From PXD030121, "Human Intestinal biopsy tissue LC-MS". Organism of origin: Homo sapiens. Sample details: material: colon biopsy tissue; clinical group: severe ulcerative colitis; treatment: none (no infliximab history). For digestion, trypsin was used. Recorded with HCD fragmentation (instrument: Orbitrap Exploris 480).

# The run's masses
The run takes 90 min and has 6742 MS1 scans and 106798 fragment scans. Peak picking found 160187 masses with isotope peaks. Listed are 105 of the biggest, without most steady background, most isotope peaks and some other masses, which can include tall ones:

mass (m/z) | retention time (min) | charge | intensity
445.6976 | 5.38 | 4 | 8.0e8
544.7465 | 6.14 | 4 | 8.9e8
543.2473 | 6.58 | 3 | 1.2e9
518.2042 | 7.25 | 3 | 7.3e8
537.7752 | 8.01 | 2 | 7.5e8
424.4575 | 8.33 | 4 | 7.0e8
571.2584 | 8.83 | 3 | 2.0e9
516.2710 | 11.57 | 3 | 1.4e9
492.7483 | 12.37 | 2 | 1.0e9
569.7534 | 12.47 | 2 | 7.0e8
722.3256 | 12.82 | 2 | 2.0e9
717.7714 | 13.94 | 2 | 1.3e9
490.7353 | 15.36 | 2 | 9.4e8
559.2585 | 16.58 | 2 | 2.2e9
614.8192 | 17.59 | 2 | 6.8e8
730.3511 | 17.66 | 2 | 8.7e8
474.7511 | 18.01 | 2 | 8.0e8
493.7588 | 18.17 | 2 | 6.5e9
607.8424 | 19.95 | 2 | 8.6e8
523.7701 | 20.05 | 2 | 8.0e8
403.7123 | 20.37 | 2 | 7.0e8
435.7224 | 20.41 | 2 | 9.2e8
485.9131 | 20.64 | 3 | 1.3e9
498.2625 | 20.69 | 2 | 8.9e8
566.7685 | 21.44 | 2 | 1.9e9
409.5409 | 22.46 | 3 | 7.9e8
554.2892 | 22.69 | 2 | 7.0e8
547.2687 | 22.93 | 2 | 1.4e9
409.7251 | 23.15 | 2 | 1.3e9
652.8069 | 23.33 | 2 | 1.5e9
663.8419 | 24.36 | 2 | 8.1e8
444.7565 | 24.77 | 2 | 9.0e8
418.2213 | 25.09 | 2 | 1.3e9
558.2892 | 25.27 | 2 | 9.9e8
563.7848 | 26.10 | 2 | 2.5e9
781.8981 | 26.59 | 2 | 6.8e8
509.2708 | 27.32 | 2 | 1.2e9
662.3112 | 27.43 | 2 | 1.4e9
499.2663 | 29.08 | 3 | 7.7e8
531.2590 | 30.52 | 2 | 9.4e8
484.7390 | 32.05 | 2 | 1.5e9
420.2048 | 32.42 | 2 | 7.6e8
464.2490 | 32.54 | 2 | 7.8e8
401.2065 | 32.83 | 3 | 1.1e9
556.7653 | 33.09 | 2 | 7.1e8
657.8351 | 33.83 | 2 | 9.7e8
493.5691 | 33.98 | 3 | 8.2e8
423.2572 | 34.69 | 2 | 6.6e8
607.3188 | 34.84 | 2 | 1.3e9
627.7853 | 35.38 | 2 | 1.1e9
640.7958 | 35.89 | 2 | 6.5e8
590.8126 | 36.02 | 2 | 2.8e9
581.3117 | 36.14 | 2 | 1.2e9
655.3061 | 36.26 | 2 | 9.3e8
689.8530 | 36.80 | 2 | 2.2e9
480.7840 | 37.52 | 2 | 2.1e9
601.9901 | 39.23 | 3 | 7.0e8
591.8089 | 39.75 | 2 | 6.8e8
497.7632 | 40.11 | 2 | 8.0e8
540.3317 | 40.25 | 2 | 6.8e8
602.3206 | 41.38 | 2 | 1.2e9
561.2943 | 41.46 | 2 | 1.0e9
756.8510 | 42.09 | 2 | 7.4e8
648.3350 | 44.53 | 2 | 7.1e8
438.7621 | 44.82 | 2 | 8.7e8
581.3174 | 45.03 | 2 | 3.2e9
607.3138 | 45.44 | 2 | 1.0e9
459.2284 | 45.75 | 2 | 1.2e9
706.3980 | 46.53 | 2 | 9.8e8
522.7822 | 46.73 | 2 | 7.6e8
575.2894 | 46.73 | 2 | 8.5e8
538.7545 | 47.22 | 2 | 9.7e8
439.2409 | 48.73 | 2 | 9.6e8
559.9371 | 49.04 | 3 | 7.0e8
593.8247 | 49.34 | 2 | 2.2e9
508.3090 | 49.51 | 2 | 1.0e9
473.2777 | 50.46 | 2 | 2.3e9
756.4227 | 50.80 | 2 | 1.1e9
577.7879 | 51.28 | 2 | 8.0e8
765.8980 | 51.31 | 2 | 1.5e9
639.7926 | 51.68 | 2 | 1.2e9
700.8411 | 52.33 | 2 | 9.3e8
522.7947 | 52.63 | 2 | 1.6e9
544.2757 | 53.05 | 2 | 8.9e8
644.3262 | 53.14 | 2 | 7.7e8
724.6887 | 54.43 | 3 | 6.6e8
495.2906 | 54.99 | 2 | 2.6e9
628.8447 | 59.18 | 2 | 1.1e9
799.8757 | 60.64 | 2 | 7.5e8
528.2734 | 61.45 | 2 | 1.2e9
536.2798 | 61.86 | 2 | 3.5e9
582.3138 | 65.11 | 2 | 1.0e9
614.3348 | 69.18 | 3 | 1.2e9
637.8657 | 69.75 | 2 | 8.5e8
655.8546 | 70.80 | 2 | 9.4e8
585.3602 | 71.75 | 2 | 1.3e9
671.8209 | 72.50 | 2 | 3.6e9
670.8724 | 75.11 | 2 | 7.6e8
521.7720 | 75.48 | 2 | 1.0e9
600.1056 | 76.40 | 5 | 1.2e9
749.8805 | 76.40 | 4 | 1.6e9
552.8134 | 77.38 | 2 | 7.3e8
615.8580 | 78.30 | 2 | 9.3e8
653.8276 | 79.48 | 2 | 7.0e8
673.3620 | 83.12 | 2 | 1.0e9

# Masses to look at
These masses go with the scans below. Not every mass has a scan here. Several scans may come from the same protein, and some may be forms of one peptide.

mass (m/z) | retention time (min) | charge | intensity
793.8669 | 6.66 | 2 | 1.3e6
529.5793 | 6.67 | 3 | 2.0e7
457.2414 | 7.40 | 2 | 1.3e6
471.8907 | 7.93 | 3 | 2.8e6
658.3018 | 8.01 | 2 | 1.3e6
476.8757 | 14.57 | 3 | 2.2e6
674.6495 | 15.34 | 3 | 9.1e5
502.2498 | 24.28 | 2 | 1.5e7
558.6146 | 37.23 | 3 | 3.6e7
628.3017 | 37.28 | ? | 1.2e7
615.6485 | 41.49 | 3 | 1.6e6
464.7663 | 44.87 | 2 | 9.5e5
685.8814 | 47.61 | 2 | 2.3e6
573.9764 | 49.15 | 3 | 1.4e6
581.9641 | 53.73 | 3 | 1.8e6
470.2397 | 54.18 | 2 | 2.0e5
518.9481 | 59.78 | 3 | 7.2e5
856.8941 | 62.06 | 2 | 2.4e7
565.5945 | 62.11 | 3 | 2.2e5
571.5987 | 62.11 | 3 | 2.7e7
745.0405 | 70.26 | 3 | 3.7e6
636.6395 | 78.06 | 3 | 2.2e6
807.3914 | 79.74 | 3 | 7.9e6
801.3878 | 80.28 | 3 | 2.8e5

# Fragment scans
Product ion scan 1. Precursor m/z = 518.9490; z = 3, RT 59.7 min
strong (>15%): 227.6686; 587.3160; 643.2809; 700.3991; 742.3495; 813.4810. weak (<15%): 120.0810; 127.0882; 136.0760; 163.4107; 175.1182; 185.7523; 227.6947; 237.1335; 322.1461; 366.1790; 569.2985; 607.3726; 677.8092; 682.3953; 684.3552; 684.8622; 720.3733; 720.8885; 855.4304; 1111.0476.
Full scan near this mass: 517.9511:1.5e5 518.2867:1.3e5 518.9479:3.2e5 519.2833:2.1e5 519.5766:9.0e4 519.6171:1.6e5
Matches:
- VHEYNVLLET(-h2o)LSR 45%
- VHEYNVLLETLS(-h2o)R 25%
- VHEYNVLLE(-h2o)TLSR 20%
The site of the modification is ambiguous.
Peak annotations for the first candidate:
175.1182	y1
587.3160	y5
700.3991	y6
813.4810	y7
237.1335	b2
366.1790	b3
643.2809	b5
322.1461	b5++
742.3495	b6
855.4304	b7
569.2985	y5-H2O
682.3953	y6-H2O
136.0760	imm Y

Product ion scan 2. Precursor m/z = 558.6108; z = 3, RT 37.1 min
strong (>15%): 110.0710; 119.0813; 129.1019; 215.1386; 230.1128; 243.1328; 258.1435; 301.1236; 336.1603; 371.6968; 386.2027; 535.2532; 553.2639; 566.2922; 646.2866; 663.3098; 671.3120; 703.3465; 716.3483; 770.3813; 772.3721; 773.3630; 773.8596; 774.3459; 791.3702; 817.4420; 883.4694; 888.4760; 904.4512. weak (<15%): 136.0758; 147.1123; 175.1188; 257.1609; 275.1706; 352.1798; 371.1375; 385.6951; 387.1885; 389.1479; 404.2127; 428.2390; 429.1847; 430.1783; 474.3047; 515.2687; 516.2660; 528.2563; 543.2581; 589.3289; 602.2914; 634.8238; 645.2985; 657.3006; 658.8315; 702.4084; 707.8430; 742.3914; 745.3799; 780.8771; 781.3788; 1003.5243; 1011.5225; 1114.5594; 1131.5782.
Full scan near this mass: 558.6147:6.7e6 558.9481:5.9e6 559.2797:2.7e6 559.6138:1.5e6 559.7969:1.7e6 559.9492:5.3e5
Matches:
- LEYHQVIQQMEQK 90%
Peak annotations:
147.1123	y1
275.1706	y2
404.2127	y3
535.2532	y4
663.3098	y5
791.3702	y6
904.4512	y7
1003.5243	y8
1131.5782	y9
566.2922	y9++
634.8238	y10++
716.3483	y11++
780.8771	y12++
243.1328	b2
543.2581	b4
671.3120	b5
336.1603	b5++
770.3813	b6
385.6951	b6++
883.4694	b7
1011.5225	b8
129.1019	y1-H2O
257.1609	y2-H2O
258.1435	y2-NH3
386.2027	y3-H2O
387.1885	y3-NH3
645.2985	y5-H2O
646.2866	y5-NH3
773.3630	y6-H2O
774.3459	y6-NH3
1114.5594	y9-NH3
707.8430	y11-NH3++
215.1386	a2
742.3914	a6
371.1375	internal QME-H2O
389.1479	internal QME
429.1847	internal YHQ
528.2563	internal YHQV
110.0710	imm H
136.0758	imm Y
781.3788	y12++ M+1

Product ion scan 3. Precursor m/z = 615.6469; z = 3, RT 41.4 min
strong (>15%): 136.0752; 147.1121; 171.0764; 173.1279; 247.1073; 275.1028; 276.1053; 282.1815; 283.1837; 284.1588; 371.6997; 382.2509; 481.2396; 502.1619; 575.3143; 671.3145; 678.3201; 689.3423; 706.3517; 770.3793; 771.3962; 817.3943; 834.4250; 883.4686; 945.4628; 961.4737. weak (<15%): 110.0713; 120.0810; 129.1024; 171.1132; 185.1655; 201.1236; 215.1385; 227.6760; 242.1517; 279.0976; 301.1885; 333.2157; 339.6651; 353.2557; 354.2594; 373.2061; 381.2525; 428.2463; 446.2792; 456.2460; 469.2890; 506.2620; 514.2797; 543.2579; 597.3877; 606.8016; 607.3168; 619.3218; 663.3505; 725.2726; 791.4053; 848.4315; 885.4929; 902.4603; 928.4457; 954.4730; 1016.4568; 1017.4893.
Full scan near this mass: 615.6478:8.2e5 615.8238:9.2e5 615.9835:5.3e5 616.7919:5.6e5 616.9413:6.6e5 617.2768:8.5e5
Compared with scan 2, the neutral mass is about 171.11 Da heavier. The peaks in common include that scan's b4, b5, b6, b7 and y1. Shifted by that mass: scan 2's y2 to 446.2792 (y3 here), y3 to 575.3143 (y4 here), y4 to 706.3517 (y5 here), y5 to 834.4250 (y6 here).
Matches:
- LEYHQVIQQMEQK(carb)K 90%
Peak annotations:
147.1121	y1
446.2792	y3
575.3143	y4
706.3517	y5
834.4250	y6
543.2579	b4
671.3145	b5
770.3793	b6
883.4686	b7
506.2620	b8++
129.1024	y1-H2O
301.1885	y2-NH3
689.3423	y5-NH3
817.3943	y6-NH3
945.4628	y7-NH3
215.1385	a2
110.0713	imm H
136.0752	imm Y

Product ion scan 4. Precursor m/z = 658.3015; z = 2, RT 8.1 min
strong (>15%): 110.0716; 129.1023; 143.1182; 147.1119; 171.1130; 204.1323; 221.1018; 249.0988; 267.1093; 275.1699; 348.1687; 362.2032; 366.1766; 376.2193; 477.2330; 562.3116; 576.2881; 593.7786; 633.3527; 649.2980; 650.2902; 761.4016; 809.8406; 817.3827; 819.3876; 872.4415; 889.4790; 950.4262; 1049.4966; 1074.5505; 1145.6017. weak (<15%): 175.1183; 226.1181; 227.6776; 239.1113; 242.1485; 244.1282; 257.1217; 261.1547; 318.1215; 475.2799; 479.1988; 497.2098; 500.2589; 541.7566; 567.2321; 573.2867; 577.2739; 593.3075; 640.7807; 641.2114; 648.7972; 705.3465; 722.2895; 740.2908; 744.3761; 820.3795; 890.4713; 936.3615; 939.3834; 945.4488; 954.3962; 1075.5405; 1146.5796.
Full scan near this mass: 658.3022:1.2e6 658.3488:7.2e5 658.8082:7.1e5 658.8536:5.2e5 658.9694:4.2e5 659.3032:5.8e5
Matches:
- EHVMNEVDTNK 99%
Peak annotations:
147.1119	y1
261.1547	y2
362.2032	y3
477.2330	y4
576.2881	y5
705.3465	y6
819.3876	y7
950.4262	y8
1049.4966	y9
593.7786	y10++
267.1093	b2
366.1766	b3
497.2098	b4
740.2908	b6
954.3962	b8
129.1023	y1-H2O
244.1282	y2-NH3
249.0988	b2-H2O
348.1687	b3-H2O
479.1988	b4-H2O
722.2895	b6-H2O
239.1113	a2
649.2980	parent-H2O++
110.0716	imm H

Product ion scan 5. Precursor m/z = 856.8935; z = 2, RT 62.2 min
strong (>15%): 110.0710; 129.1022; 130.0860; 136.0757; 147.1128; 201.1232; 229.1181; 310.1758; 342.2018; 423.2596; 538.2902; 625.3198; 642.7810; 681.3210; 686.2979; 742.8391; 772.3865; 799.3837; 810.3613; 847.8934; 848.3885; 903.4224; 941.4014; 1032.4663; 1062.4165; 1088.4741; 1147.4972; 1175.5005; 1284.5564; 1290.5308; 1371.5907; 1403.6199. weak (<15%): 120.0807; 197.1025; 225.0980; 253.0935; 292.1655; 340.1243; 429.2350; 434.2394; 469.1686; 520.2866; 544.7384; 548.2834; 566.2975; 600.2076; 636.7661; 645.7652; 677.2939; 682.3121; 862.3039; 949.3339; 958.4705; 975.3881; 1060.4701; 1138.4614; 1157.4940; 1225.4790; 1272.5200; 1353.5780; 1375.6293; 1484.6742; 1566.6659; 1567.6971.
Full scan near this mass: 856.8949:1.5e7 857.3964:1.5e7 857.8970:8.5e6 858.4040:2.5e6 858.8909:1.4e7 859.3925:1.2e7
Matches:
- DLISHDEMFSDIYK 99%
Peak annotations:
147.1128	y1
310.1758	y2
423.2596	y3
538.2902	y4
625.3198	y5
772.3865	y6
903.4224	y7
1032.4663	y8
1147.4972	y9
1284.5564	y10
642.7810	y10++
1371.5907	y11
686.2979	y11++
1484.6742	y12
742.8391	y12++
799.3837	y13++
229.1181	b2
342.2018	b3
429.2350	b4
566.2975	b5
681.3210	b6
810.3613	b7
941.4014	b8
1088.4741	b9
544.7384	b9++
1175.5005	b10
1290.5308	b11
645.7652	b11++
1403.6199	b12
1566.6659	b13
129.1022	y1-H2O
130.0860	y1-NH3
292.1655	y2-H2O
1353.5780	y11-H2O
677.2939	y11-H2O++
548.2834	b5-H2O
1157.4940	b10-H2O
1272.5200	b11-H2O
636.7661	b11-H2O++
201.1232	a2
1060.4701	a9
847.8934	parent-H2O++
848.3885	parent-NH3++
197.1025	internal SH-CO
225.0980	internal SH
253.0935	internal HD
340.1243	internal SHD
469.1686	internal SHDE
110.0710	imm H
120.0807	imm F
136.0757	imm Y

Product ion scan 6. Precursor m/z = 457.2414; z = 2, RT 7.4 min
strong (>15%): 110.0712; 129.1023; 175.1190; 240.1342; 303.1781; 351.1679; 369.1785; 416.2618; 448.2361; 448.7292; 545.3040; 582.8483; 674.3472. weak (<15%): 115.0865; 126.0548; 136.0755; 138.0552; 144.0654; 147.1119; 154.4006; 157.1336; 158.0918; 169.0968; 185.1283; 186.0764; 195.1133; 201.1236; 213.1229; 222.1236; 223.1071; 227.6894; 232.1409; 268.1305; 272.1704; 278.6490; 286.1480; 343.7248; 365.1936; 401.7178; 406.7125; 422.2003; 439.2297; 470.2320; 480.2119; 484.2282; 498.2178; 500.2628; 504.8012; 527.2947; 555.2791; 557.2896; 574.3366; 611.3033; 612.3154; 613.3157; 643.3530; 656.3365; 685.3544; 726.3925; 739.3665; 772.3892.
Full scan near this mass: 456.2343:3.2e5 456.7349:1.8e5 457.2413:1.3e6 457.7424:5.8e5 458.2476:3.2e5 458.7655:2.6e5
Matches:
- (pyro)-QKEELQR 99%
Peak annotations:
175.1190	y1
303.1781	y2
416.2618	y3
545.3040	y4
674.3472	y5
240.1342	b2
369.1785	b3
498.2178	b4
611.3033	b5
739.3665	b6
158.0918	y1-NH3
286.1480	y2-NH3
527.2947	y4-H2O
656.3365	y5-H2O
222.1236	b2-H2O
223.1071	b2-NH3
351.1679	b3-H2O
480.2119	b4-H2O
448.2361	parent-H2O++
448.7292	parent-NH3++

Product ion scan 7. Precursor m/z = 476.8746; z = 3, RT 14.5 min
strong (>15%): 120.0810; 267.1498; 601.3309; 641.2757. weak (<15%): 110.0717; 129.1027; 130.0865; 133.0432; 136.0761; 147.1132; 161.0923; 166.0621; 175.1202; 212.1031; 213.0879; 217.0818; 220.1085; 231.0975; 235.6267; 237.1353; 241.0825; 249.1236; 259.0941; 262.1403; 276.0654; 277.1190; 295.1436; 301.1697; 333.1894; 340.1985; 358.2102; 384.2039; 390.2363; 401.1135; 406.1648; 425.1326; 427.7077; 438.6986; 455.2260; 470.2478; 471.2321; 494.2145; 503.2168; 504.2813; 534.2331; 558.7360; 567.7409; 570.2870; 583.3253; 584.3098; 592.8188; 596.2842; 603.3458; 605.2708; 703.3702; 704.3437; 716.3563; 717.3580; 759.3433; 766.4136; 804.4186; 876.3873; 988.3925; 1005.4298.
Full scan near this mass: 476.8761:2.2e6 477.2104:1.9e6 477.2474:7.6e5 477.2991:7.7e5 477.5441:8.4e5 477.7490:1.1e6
Matches:
- FFEEC(cam)DPNKDK 99%
Peak annotations:
147.1132	y1
262.1403	y2
390.2363	y3
504.2813	y4
601.3309	y5
301.1697	y5++
716.3563	y6
876.3873	y7
438.6986	y7++
1005.4298	y8
503.2168	y8++
567.7409	y9++
641.2757	y10++
295.1436	b2
129.1027	y1-H2O
130.0865	y1-NH3
583.3253	y5-H2O
584.3098	y5-NH3
494.2145	y8-H2O++
558.7360	y9-H2O++
267.1498	a2
212.1031	internal PN
213.0879	internal DP
231.0975	internal EE-CO
241.0825	internal EE-H2O
249.1236	internal FE-CO
259.0941	internal EE
276.0654	internal C(cam)D
277.1190	internal FE
340.1985	internal PNK
406.1648	internal FEE
455.2260	internal DPNK
120.0810	imm F
133.0432	imm C(cam)

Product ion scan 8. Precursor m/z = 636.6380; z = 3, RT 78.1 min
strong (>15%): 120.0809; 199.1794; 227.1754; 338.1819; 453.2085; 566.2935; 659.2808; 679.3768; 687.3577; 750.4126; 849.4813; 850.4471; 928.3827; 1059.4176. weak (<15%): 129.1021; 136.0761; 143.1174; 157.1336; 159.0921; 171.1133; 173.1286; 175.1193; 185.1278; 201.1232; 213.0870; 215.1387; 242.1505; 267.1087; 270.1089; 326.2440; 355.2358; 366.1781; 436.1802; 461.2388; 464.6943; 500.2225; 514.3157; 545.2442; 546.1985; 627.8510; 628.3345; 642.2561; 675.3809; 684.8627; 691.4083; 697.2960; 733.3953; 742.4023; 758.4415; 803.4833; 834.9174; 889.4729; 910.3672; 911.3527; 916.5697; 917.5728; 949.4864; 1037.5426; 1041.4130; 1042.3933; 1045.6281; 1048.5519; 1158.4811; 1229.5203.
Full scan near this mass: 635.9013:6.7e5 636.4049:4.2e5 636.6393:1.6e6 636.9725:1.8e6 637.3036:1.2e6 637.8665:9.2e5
Matches:
- IGENMNPDGMVALLDYR 99%
Peak annotations:
175.1193	y1
338.1819	y2
453.2085	y3
566.2935	y4
679.3768	y5
750.4126	y6
849.4813	y7
1037.5426	y9
171.1133	b2
659.2808	b6
928.3827	b9
1059.4176	b10
1158.4811	b11
1229.5203	b12
436.1802	y3-NH3
642.2561	b6-NH3
910.3672	b9-H2O
911.3527	b9-NH3
1041.4130	b10-H2O
1042.3933	b10-NH3
143.1174	a2
157.1336	internal AL-CO
185.1278	internal AL
199.1794	internal LL-CO
213.0870	internal PD
227.1754	internal LL
270.1089	internal PDG
136.0761	imm Y

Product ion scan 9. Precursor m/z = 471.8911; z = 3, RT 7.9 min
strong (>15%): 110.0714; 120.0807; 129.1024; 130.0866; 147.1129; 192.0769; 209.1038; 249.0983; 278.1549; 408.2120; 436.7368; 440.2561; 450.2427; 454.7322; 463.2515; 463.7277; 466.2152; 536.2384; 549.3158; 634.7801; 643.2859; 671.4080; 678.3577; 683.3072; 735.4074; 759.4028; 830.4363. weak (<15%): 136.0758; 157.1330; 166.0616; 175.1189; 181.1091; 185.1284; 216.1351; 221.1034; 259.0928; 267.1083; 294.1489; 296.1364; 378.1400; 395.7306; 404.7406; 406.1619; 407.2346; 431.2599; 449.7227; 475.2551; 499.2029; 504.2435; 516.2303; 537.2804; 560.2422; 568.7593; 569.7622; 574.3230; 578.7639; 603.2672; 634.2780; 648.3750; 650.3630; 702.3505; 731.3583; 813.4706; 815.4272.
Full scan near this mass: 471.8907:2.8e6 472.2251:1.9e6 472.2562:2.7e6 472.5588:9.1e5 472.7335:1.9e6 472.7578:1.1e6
Matches:
- KEEESKFEEMK 99%
Peak annotations:
147.1129	y1
278.1549	y2
536.2384	y4
683.3072	y5
449.7227	y7++
578.7639	y9++
643.2859	y10++
516.2303	b4
603.2672	b5
731.3583	b6
504.2435	b8++
568.7593	b9++
634.2780	b10++
129.1024	y1-H2O
130.0866	y1-NH3
569.7622	y9-H2O++
499.2029	b4-NH3
560.2422	b9-NH3++
466.2152	parent-NH3+++
406.1619	internal FEE
120.0807	imm F
634.7801	b10++ M+1

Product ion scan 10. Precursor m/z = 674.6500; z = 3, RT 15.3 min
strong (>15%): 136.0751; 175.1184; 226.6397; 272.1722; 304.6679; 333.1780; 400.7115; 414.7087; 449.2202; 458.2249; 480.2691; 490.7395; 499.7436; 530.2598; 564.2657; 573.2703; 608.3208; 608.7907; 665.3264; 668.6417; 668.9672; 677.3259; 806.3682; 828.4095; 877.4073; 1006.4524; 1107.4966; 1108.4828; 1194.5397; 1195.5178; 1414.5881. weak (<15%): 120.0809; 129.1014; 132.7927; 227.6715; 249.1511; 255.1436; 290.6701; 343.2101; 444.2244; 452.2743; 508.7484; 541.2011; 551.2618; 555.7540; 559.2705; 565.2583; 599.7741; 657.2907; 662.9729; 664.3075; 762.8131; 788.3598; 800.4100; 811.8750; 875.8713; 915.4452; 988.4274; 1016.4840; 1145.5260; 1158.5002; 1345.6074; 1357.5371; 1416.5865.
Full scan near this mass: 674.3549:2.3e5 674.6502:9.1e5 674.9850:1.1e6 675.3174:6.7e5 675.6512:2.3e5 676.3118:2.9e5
Matches:
- RVSHQGYSTEAEFEEPR 99%
Peak annotations:
175.1184	y1
272.1722	y2
530.2598	y4
677.3259	y5
806.3682	y6
877.4073	y7
1006.4524	y8
1107.4966	y9
1194.5397	y10
343.2101	b3
480.2691	b4
608.3208	b5
304.6679	b5++
333.1780	b6++
828.4095	b7
414.7087	b7++
915.4452	b8
458.2249	b8++
1016.4840	b9
508.7484	b9++
1145.5260	b10
573.2703	b10++
608.7907	b11++
1345.6074	b12
255.1436	y2-NH3
788.3598	y6-H2O
988.4274	y8-H2O
120.0809	b2-NH3++
449.2202	b8-H2O++
499.7436	b9-H2O++
564.2657	b10-H2O++
599.7741	b11-H2O++
664.3075	b12-H2O++
452.2743	a4
668.6417	parent-H2O+++
668.9672	parent-NH3+++
136.0751	imm Y

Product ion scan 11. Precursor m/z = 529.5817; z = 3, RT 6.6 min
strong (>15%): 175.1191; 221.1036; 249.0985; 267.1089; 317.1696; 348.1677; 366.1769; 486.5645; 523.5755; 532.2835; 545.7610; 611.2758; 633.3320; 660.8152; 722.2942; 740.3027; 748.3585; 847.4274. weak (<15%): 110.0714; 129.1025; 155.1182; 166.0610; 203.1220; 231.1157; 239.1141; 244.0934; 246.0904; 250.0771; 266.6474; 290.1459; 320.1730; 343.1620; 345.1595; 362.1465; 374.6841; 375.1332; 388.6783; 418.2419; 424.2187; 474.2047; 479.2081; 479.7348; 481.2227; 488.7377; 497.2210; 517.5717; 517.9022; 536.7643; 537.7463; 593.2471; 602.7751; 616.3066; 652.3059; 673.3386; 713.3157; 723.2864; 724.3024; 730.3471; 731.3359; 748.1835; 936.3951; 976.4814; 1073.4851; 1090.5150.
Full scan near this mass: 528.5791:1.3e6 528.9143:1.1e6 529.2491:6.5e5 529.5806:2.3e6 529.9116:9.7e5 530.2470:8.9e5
Relative to scan 4, this peptide measures about 271.13 Da heavier. The peaks in common include that scan's b2, b3, b4 and b6. Shifted by that mass: scan 4's y1 to 418.2419 (y3 here), y2 to 532.2835 (y4 here), y3 to 633.3320 (y5 here), y4 to 748.3585 (y6 here), y5 to 847.4274 (y7 here).
Matches:
- EHVMNEVDTNKDR 99%
Peak annotations:
175.1191	y1
290.1459	y2
418.2419	y3
532.2835	y4
266.6474	y4++
633.3320	y5
317.1696	y5++
748.3585	y6
374.6841	y6++
847.4274	y7
424.2187	y7++
488.7377	y8++
1090.5150	y9
545.7610	y9++
611.2758	y10++
660.8152	y11++
486.5645	y12+++
267.1089	b2
366.1769	b3
497.2210	b4
740.3027	b6
616.3066	y5-NH3
730.3471	y6-H2O
731.3359	y6-NH3
479.7348	y8-H2O++
1073.4851	y9-NH3
652.3059	y11-NH3++
249.0985	b2-H2O
348.1677	b3-H2O
479.2081	b4-H2O
593.2471	b5-H2O
722.2942	b6-H2O
362.1465	b6-NH3++
936.3951	b8-H2O
239.1141	a2
523.5755	parent-H2O+++
203.1220	internal VM-CO
231.1157	internal VM
244.0934	internal NE
246.0904	internal MN
343.1620	internal NEV
345.1595	internal VMN
375.1332	internal MNE
474.2047	internal VMNE
110.0714	imm H

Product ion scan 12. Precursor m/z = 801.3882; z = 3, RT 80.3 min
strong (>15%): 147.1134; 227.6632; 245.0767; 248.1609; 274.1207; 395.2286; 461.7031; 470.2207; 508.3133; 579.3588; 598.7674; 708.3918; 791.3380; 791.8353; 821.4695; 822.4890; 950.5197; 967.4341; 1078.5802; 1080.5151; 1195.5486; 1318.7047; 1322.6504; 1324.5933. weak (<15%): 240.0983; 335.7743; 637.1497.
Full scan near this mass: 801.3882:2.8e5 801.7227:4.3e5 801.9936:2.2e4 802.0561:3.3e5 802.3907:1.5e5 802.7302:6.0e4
Matches:
- LHD(-h2o)VNSDGFLDEQELEALFTK 35%
- LHDVNSD(-h2o)GFLDEQELEALFTK 30%
- LHDVNS(-h2o)DGFLDEQELEALFTK 20%
The site of the modification is ambiguous.
Peak annotations for the first candidate:
147.1134	y1
248.1609	y2
395.2286	y3
508.3133	y4
579.3588	y5
708.3918	y6
821.4695	y7
950.5197	y8
1078.5802	y9
1322.6504	y11
967.4341	b9
1080.5151	b10
1195.5486	b11
1324.5933	b12
791.3380	b14++
245.0767	internal DE
791.8353	b14++ M+1

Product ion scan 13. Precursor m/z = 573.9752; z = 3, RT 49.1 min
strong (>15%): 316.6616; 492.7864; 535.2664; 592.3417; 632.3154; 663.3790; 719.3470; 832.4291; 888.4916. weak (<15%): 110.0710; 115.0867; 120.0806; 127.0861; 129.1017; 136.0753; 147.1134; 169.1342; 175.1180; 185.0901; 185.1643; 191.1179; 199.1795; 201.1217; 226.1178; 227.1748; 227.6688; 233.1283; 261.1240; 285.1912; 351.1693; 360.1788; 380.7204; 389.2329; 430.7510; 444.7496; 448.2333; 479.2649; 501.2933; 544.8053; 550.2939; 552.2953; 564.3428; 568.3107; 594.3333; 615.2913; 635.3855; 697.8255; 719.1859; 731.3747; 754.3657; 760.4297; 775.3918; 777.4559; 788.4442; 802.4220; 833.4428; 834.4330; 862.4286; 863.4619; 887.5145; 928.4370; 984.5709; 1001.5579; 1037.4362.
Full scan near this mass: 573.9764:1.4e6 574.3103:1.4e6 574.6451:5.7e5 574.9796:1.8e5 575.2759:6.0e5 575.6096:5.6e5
Matches:
- LLEHVAPQLSPSC(cam)LR 99%
Peak annotations:
175.1180	y1
448.2333	y3
535.2664	y4
632.3154	y5
316.6616	y5++
719.3470	y6
360.1788	y6++
832.4291	y7
227.1748	b2
592.3417	b5
663.3790	b6
760.4297	b7
380.7204	b7++
888.4916	b8
444.7496	b8++
501.2933	b9++
544.8053	b10++
615.2913	y5-NH3
351.1693	y6-H2O++
199.1795	a2
635.3855	a6
185.0901	internal SP
201.1217	internal LS
226.1178	internal PQ
110.0710	imm H

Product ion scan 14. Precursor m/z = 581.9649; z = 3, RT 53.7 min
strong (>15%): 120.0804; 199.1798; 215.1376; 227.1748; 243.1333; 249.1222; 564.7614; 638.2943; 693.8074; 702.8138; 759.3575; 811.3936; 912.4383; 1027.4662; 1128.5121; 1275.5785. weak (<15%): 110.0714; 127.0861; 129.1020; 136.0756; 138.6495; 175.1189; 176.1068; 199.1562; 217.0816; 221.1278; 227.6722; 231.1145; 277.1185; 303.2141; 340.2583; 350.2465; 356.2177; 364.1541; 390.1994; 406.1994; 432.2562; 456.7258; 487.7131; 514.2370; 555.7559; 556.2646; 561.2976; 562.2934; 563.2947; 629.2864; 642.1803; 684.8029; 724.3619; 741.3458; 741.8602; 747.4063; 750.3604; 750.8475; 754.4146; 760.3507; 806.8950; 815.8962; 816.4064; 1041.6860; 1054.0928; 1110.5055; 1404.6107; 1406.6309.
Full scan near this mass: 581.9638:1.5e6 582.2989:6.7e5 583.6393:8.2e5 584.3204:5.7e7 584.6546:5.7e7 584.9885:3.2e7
Matches:
- LLLEFTDTSYEEKR 99%
Peak annotations:
175.1189	y1
303.2141	y2
432.2562	y3
561.2976	y4
724.3619	y5
811.3936	y6
406.1994	y6++
912.4383	y7
456.7258	y7++
1027.4662	y8
514.2370	y8++
1128.5121	y9
564.7614	y9++
1275.5785	y10
638.2943	y10++
1404.6107	y11
702.8138	y11++
759.3575	y12++
815.8962	y13++
227.1748	b2
340.2583	b3
1110.5055	y9-H2O
555.7559	y9-H2O++
629.2864	y10-H2O++
693.8074	y11-H2O++
750.3604	y12-H2O++
750.8475	y12-NH3++
806.8950	y13-H2O++
199.1798	a2
215.1376	internal LE-CO
217.0816	internal TD
221.1278	internal FT-CO
231.1145	internal FT-H2O
243.1333	internal LE
249.1222	internal FT
277.1185	internal EF
356.2177	internal LLE
390.1994	internal LEF
120.0804	imm F
136.0756	imm Y

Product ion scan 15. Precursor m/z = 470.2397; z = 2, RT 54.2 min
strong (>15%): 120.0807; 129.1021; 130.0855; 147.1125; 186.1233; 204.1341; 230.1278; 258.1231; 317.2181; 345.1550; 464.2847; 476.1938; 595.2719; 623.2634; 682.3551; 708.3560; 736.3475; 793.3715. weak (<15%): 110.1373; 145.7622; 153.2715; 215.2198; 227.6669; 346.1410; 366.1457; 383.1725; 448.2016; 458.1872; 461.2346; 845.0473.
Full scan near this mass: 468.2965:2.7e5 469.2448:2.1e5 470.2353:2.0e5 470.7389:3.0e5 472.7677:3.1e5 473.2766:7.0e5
Matches: none found

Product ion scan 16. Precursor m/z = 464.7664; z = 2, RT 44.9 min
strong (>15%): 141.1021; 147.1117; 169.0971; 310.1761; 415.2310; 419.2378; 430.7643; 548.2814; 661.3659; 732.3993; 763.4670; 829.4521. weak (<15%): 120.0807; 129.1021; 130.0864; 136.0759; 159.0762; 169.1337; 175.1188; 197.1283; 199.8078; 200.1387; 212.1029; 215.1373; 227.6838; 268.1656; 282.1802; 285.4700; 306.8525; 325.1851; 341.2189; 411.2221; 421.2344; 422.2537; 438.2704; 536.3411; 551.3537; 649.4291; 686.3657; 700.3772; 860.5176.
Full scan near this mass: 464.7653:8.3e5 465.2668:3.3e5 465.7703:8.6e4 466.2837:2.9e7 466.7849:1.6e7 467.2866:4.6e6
Matches:
- VPALEPFR 99%
Peak annotations:
175.1188	y1
419.2378	y3
548.2814	y4
661.3659	y5
732.3993	y6
829.4521	y7
415.2310	y7++
197.1283	b2
268.1656	b3
169.1337	a2
141.1021	internal PA-CO
169.0971	internal PA
282.1802	internal PAL
411.2221	internal PALE
120.0807	imm F

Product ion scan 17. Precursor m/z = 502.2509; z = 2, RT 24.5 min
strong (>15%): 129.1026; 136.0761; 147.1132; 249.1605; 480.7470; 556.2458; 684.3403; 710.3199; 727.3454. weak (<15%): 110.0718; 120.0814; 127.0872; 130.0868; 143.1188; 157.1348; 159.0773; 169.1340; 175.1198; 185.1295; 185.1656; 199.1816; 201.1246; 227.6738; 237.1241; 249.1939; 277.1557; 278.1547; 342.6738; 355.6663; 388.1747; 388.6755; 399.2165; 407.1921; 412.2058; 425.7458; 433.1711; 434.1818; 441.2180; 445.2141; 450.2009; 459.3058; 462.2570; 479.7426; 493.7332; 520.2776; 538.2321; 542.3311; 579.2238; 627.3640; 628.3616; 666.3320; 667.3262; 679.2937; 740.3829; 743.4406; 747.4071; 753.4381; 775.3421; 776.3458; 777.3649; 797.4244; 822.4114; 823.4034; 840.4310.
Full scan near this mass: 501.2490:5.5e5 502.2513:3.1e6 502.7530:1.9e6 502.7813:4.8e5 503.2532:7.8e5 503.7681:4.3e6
Matches:
- YIK(carb)DYMK 65%
- (carb)-YIKDYMK 20%
The site of the modification is ambiguous.
Peak annotations for the first candidate:
147.1132	y1
278.1547	y2
441.2180	y3
556.2458	y4
727.3454	y5
840.4310	y6
277.1557	b2
129.1026	y1-H2O
130.0868	y1-NH3
538.2321	y4-H2O
710.3199	y5-NH3
355.6663	y5-NH3++
823.4034	y6-NH3
412.2058	y6-NH3++
249.1605	a2
493.7332	parent-NH3++
450.2009	internal K(carb)DY
136.0761	imm Y

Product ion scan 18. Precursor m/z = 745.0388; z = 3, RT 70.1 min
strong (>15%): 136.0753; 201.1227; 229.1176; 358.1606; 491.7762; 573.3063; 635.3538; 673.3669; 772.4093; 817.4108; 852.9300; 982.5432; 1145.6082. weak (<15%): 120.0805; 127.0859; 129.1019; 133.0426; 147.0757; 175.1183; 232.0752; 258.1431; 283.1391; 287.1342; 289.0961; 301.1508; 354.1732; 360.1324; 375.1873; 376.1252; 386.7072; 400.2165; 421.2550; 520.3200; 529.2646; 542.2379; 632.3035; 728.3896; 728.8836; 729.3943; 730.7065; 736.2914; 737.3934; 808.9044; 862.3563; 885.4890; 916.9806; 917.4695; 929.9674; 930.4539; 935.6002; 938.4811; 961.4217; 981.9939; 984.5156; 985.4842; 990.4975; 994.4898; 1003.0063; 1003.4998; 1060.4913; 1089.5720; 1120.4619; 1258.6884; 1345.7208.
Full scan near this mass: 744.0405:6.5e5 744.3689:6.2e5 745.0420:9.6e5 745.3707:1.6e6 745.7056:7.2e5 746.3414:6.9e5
Matches:
- DIEK(carb)AC(cam)QSIYPLHDVFVR 90%
Peak annotations:
175.1183	y1
421.2550	y3
520.3200	y4
635.3538	y5
772.4093	y6
386.7072	y6++
885.4890	y7
982.5432	y8
491.7762	y8++
1145.6082	y9
573.3063	y9++
1258.6884	y10
1345.7208	y11
673.3669	y11++
737.3934	y12++
817.4108	y13++
852.9300	y14++
938.4811	y15++
1003.0063	y16++
229.1176	b2
358.1606	b3
529.2646	b4
728.3896	y12-H2O++
728.8836	y12-NH3++
808.9044	y13-NH3++
929.9674	y15-NH3++
994.4898	y16-NH3++
201.1227	a2
232.0752	internal AC(cam)
283.1391	internal EK(carb)-H2O
289.0961	internal C(cam)Q
301.1508	internal EK(carb)
360.1324	internal AC(cam)Q
376.1252	internal C(cam)QS
120.0805	imm F
133.0426	imm C(cam)
136.0753	imm Y
1003.4998	y16++ M+1

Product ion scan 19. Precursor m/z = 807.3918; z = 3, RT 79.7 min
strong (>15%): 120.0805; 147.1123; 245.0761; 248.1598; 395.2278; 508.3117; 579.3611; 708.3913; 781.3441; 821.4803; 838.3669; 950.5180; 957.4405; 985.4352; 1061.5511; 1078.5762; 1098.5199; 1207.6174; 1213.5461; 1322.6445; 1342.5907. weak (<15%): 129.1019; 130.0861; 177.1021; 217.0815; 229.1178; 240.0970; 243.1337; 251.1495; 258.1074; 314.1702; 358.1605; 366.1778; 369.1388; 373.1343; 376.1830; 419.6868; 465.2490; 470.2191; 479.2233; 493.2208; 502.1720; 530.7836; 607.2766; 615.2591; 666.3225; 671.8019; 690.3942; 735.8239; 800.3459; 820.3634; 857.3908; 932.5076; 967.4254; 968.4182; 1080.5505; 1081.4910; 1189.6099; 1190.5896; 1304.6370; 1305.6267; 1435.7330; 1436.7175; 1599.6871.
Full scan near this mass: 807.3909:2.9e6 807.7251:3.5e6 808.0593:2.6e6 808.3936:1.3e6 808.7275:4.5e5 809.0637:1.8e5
Matches:
- LHDVNSDGFLDEQELEALFTK 99%
Peak annotations:
147.1123	y1
248.1598	y2
395.2278	y3
508.3117	y4
708.3913	y6
821.4803	y7
950.5180	y8
1078.5762	y9
1207.6174	y10
1322.6445	y11
1435.7330	y12
251.1495	b2
366.1778	b3
465.2490	b4
666.3225	b6
781.3441	b7
838.3669	b8
419.6868	b8++
985.4352	b9
493.2208	b9++
1098.5199	b10
1213.5461	b11
607.2766	b11++
1342.5907	b12
671.8019	b12++
735.8239	b13++
1599.6871	b14
800.3459	b14++
129.1019	y1-H2O
130.0861	y1-NH3
932.5076	y8-H2O
1061.5511	y9-NH3
530.7836	y9-H2O++
1189.6099	y10-H2O
1190.5896	y10-NH3
1304.6370	y11-H2O
1305.6267	y11-NH3
820.3634	b8-H2O
967.4254	b9-H2O
1081.4910	b10-NH3
957.4405	a9
217.0815	internal DE-CO
229.1178	internal LD
240.0970	internal EQ-H2O
243.1337	internal EL
245.0761	internal DE
258.1074	internal EQ
314.1702	internal LEA
358.1605	internal LDE
373.1343	internal DEQ
376.1830	internal FLD
120.0805	imm F

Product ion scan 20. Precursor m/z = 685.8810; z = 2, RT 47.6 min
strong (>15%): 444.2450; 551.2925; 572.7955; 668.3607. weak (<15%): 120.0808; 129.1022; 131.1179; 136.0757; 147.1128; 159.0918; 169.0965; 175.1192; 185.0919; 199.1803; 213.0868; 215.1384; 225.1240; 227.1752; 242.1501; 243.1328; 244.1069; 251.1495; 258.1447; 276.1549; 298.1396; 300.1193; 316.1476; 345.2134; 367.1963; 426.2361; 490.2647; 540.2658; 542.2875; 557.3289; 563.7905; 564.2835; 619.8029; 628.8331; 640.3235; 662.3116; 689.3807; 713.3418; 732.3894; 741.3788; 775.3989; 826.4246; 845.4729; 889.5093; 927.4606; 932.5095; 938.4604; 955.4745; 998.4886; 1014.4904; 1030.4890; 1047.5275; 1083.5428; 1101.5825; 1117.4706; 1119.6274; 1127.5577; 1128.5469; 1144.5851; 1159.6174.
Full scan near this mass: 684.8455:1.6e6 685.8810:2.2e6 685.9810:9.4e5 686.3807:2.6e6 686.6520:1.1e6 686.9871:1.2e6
Matches:
- LIPDSIGK(carb)DIEK 90%
Peak annotations:
147.1128	y1
276.1549	y2
732.3894	y6
845.4729	y7
932.5095	y8
1047.5275	y9
1144.5851	y10
572.7955	y10++
227.1752	b2
129.1022	y1-H2O
258.1447	y2-H2O
1127.5577	y10-NH3
563.7905	y10-H2O++
564.2835	y10-NH3++
199.1803	a2
298.1396	internal DSI-H2O
300.1193	internal PDS
316.1476	internal DSI

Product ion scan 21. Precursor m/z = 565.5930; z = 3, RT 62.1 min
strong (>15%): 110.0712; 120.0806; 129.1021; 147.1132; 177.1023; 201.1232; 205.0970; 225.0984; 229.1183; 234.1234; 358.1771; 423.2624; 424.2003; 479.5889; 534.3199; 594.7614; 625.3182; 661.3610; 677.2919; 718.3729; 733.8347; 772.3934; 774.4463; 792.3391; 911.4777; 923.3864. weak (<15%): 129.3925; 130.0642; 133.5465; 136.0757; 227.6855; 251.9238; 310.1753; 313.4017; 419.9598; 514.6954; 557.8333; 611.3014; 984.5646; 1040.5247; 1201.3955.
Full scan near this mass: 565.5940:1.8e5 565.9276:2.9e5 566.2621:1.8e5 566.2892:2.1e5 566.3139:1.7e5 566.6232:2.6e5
Matches:
- DLISHD(-h2o)EMFSDIYK 40%
- DLIS(-h2o)HDEMFSDIYK 25%
- DLISHDE(-h2o)MFSDIYK 20%
The site of the modification is ambiguous.
Peak annotations for the first candidate:
147.1132	y1
310.1753	y2
423.2624	y3
625.3182	y5
772.3934	y6
677.2919	y11++
733.8347	y12++
229.1183	b2
792.3391	b7
923.3864	b8
129.1021	y1-H2O
201.1232	a2
225.0984	internal SH
110.0712	imm H
120.0806	imm F
136.0757	imm Y

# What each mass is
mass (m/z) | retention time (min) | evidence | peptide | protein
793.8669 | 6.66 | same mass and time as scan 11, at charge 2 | EHVMNEVDTNKDR | NUCB2
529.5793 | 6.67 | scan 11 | EHVMNEVDTNKDR | NUCB2
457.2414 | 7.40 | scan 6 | (pyro)-QKEELQR | NUCB2
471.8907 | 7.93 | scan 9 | KEEESKFEEMK | NUCB2
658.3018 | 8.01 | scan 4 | EHVMNEVDTNK | NUCB2
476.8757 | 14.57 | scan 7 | FFEEC(cam)DPNKDK | SPARCL1
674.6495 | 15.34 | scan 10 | RVSHQGYSTEAEFEEPR | LRPAP1
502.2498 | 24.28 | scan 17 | YIK(carb)DYMK (site uncertain) | TPT1 (or a close relative)
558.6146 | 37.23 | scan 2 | LEYHQVIQQMEQK | NUCB2
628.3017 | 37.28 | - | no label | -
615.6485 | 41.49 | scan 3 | LEYHQVIQQMEQK(carb)K | NUCB2
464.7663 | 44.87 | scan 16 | VPALEPFR | ALKBH6
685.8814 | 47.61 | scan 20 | LIPDSIGK(carb)DIEK | RPS3A
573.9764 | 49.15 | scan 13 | LLEHVAPQLSPSC(cam)LR | SIPA1
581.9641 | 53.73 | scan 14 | LLLEFTDTSYEEKR | GSTM3
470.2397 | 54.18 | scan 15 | no label | -
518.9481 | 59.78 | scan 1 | VHEYNVLLET(-h2o)LSR (site uncertain) | LRPAP1
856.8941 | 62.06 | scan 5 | DLISHDEMFSDIYK | TPT1
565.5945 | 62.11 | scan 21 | DLISHD(-h2o)EMFSDIYK (site uncertain) | TPT1
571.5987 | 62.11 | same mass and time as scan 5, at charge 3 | DLISHDEMFSDIYK | TPT1
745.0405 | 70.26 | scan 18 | DIEK(carb)AC(cam)QSIYPLHDVFVR | RPS3A
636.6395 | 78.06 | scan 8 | IGENMNPDGMVALLDYR | TPT1
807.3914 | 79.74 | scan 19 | LHDVNSDGFLDEQELEALFTK | NUCB2
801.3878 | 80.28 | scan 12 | LHD(-h2o)VNSDGFLDEQELEALFTK (site uncertain) | NUCB2

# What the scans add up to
- Scans 1 and 10: 2 peptides of Alpha-2-macroglobulin receptor-associated protein (LRPAP1, P30533). These scans cover residues 183-195 and 240-256 of its 357 residues.
- Scans 2, 3, 4, 6, 9, 11, 12 and 19: 7 peptides of Nucleobindin-2 (NUCB2, P80303). These scans cover residues 201-211, 252-272, 299-311, 371-377 and 387-400 of its 420 residues.
- Scans 5, 8, 17 and 21: 3 peptides of Translationally-controlled tumor protein (TPT1, P13693). These scans cover residues 6-19, 91-97 and 136-152 of its 172 residues. 1 of the peptides could also come from a close relative.
- Scans 18 and 20: 2 peptides of Small ribosomal subunit protein eS1 (RPS3A, P61247). These scans cover residues 188-213 of its 264 residues.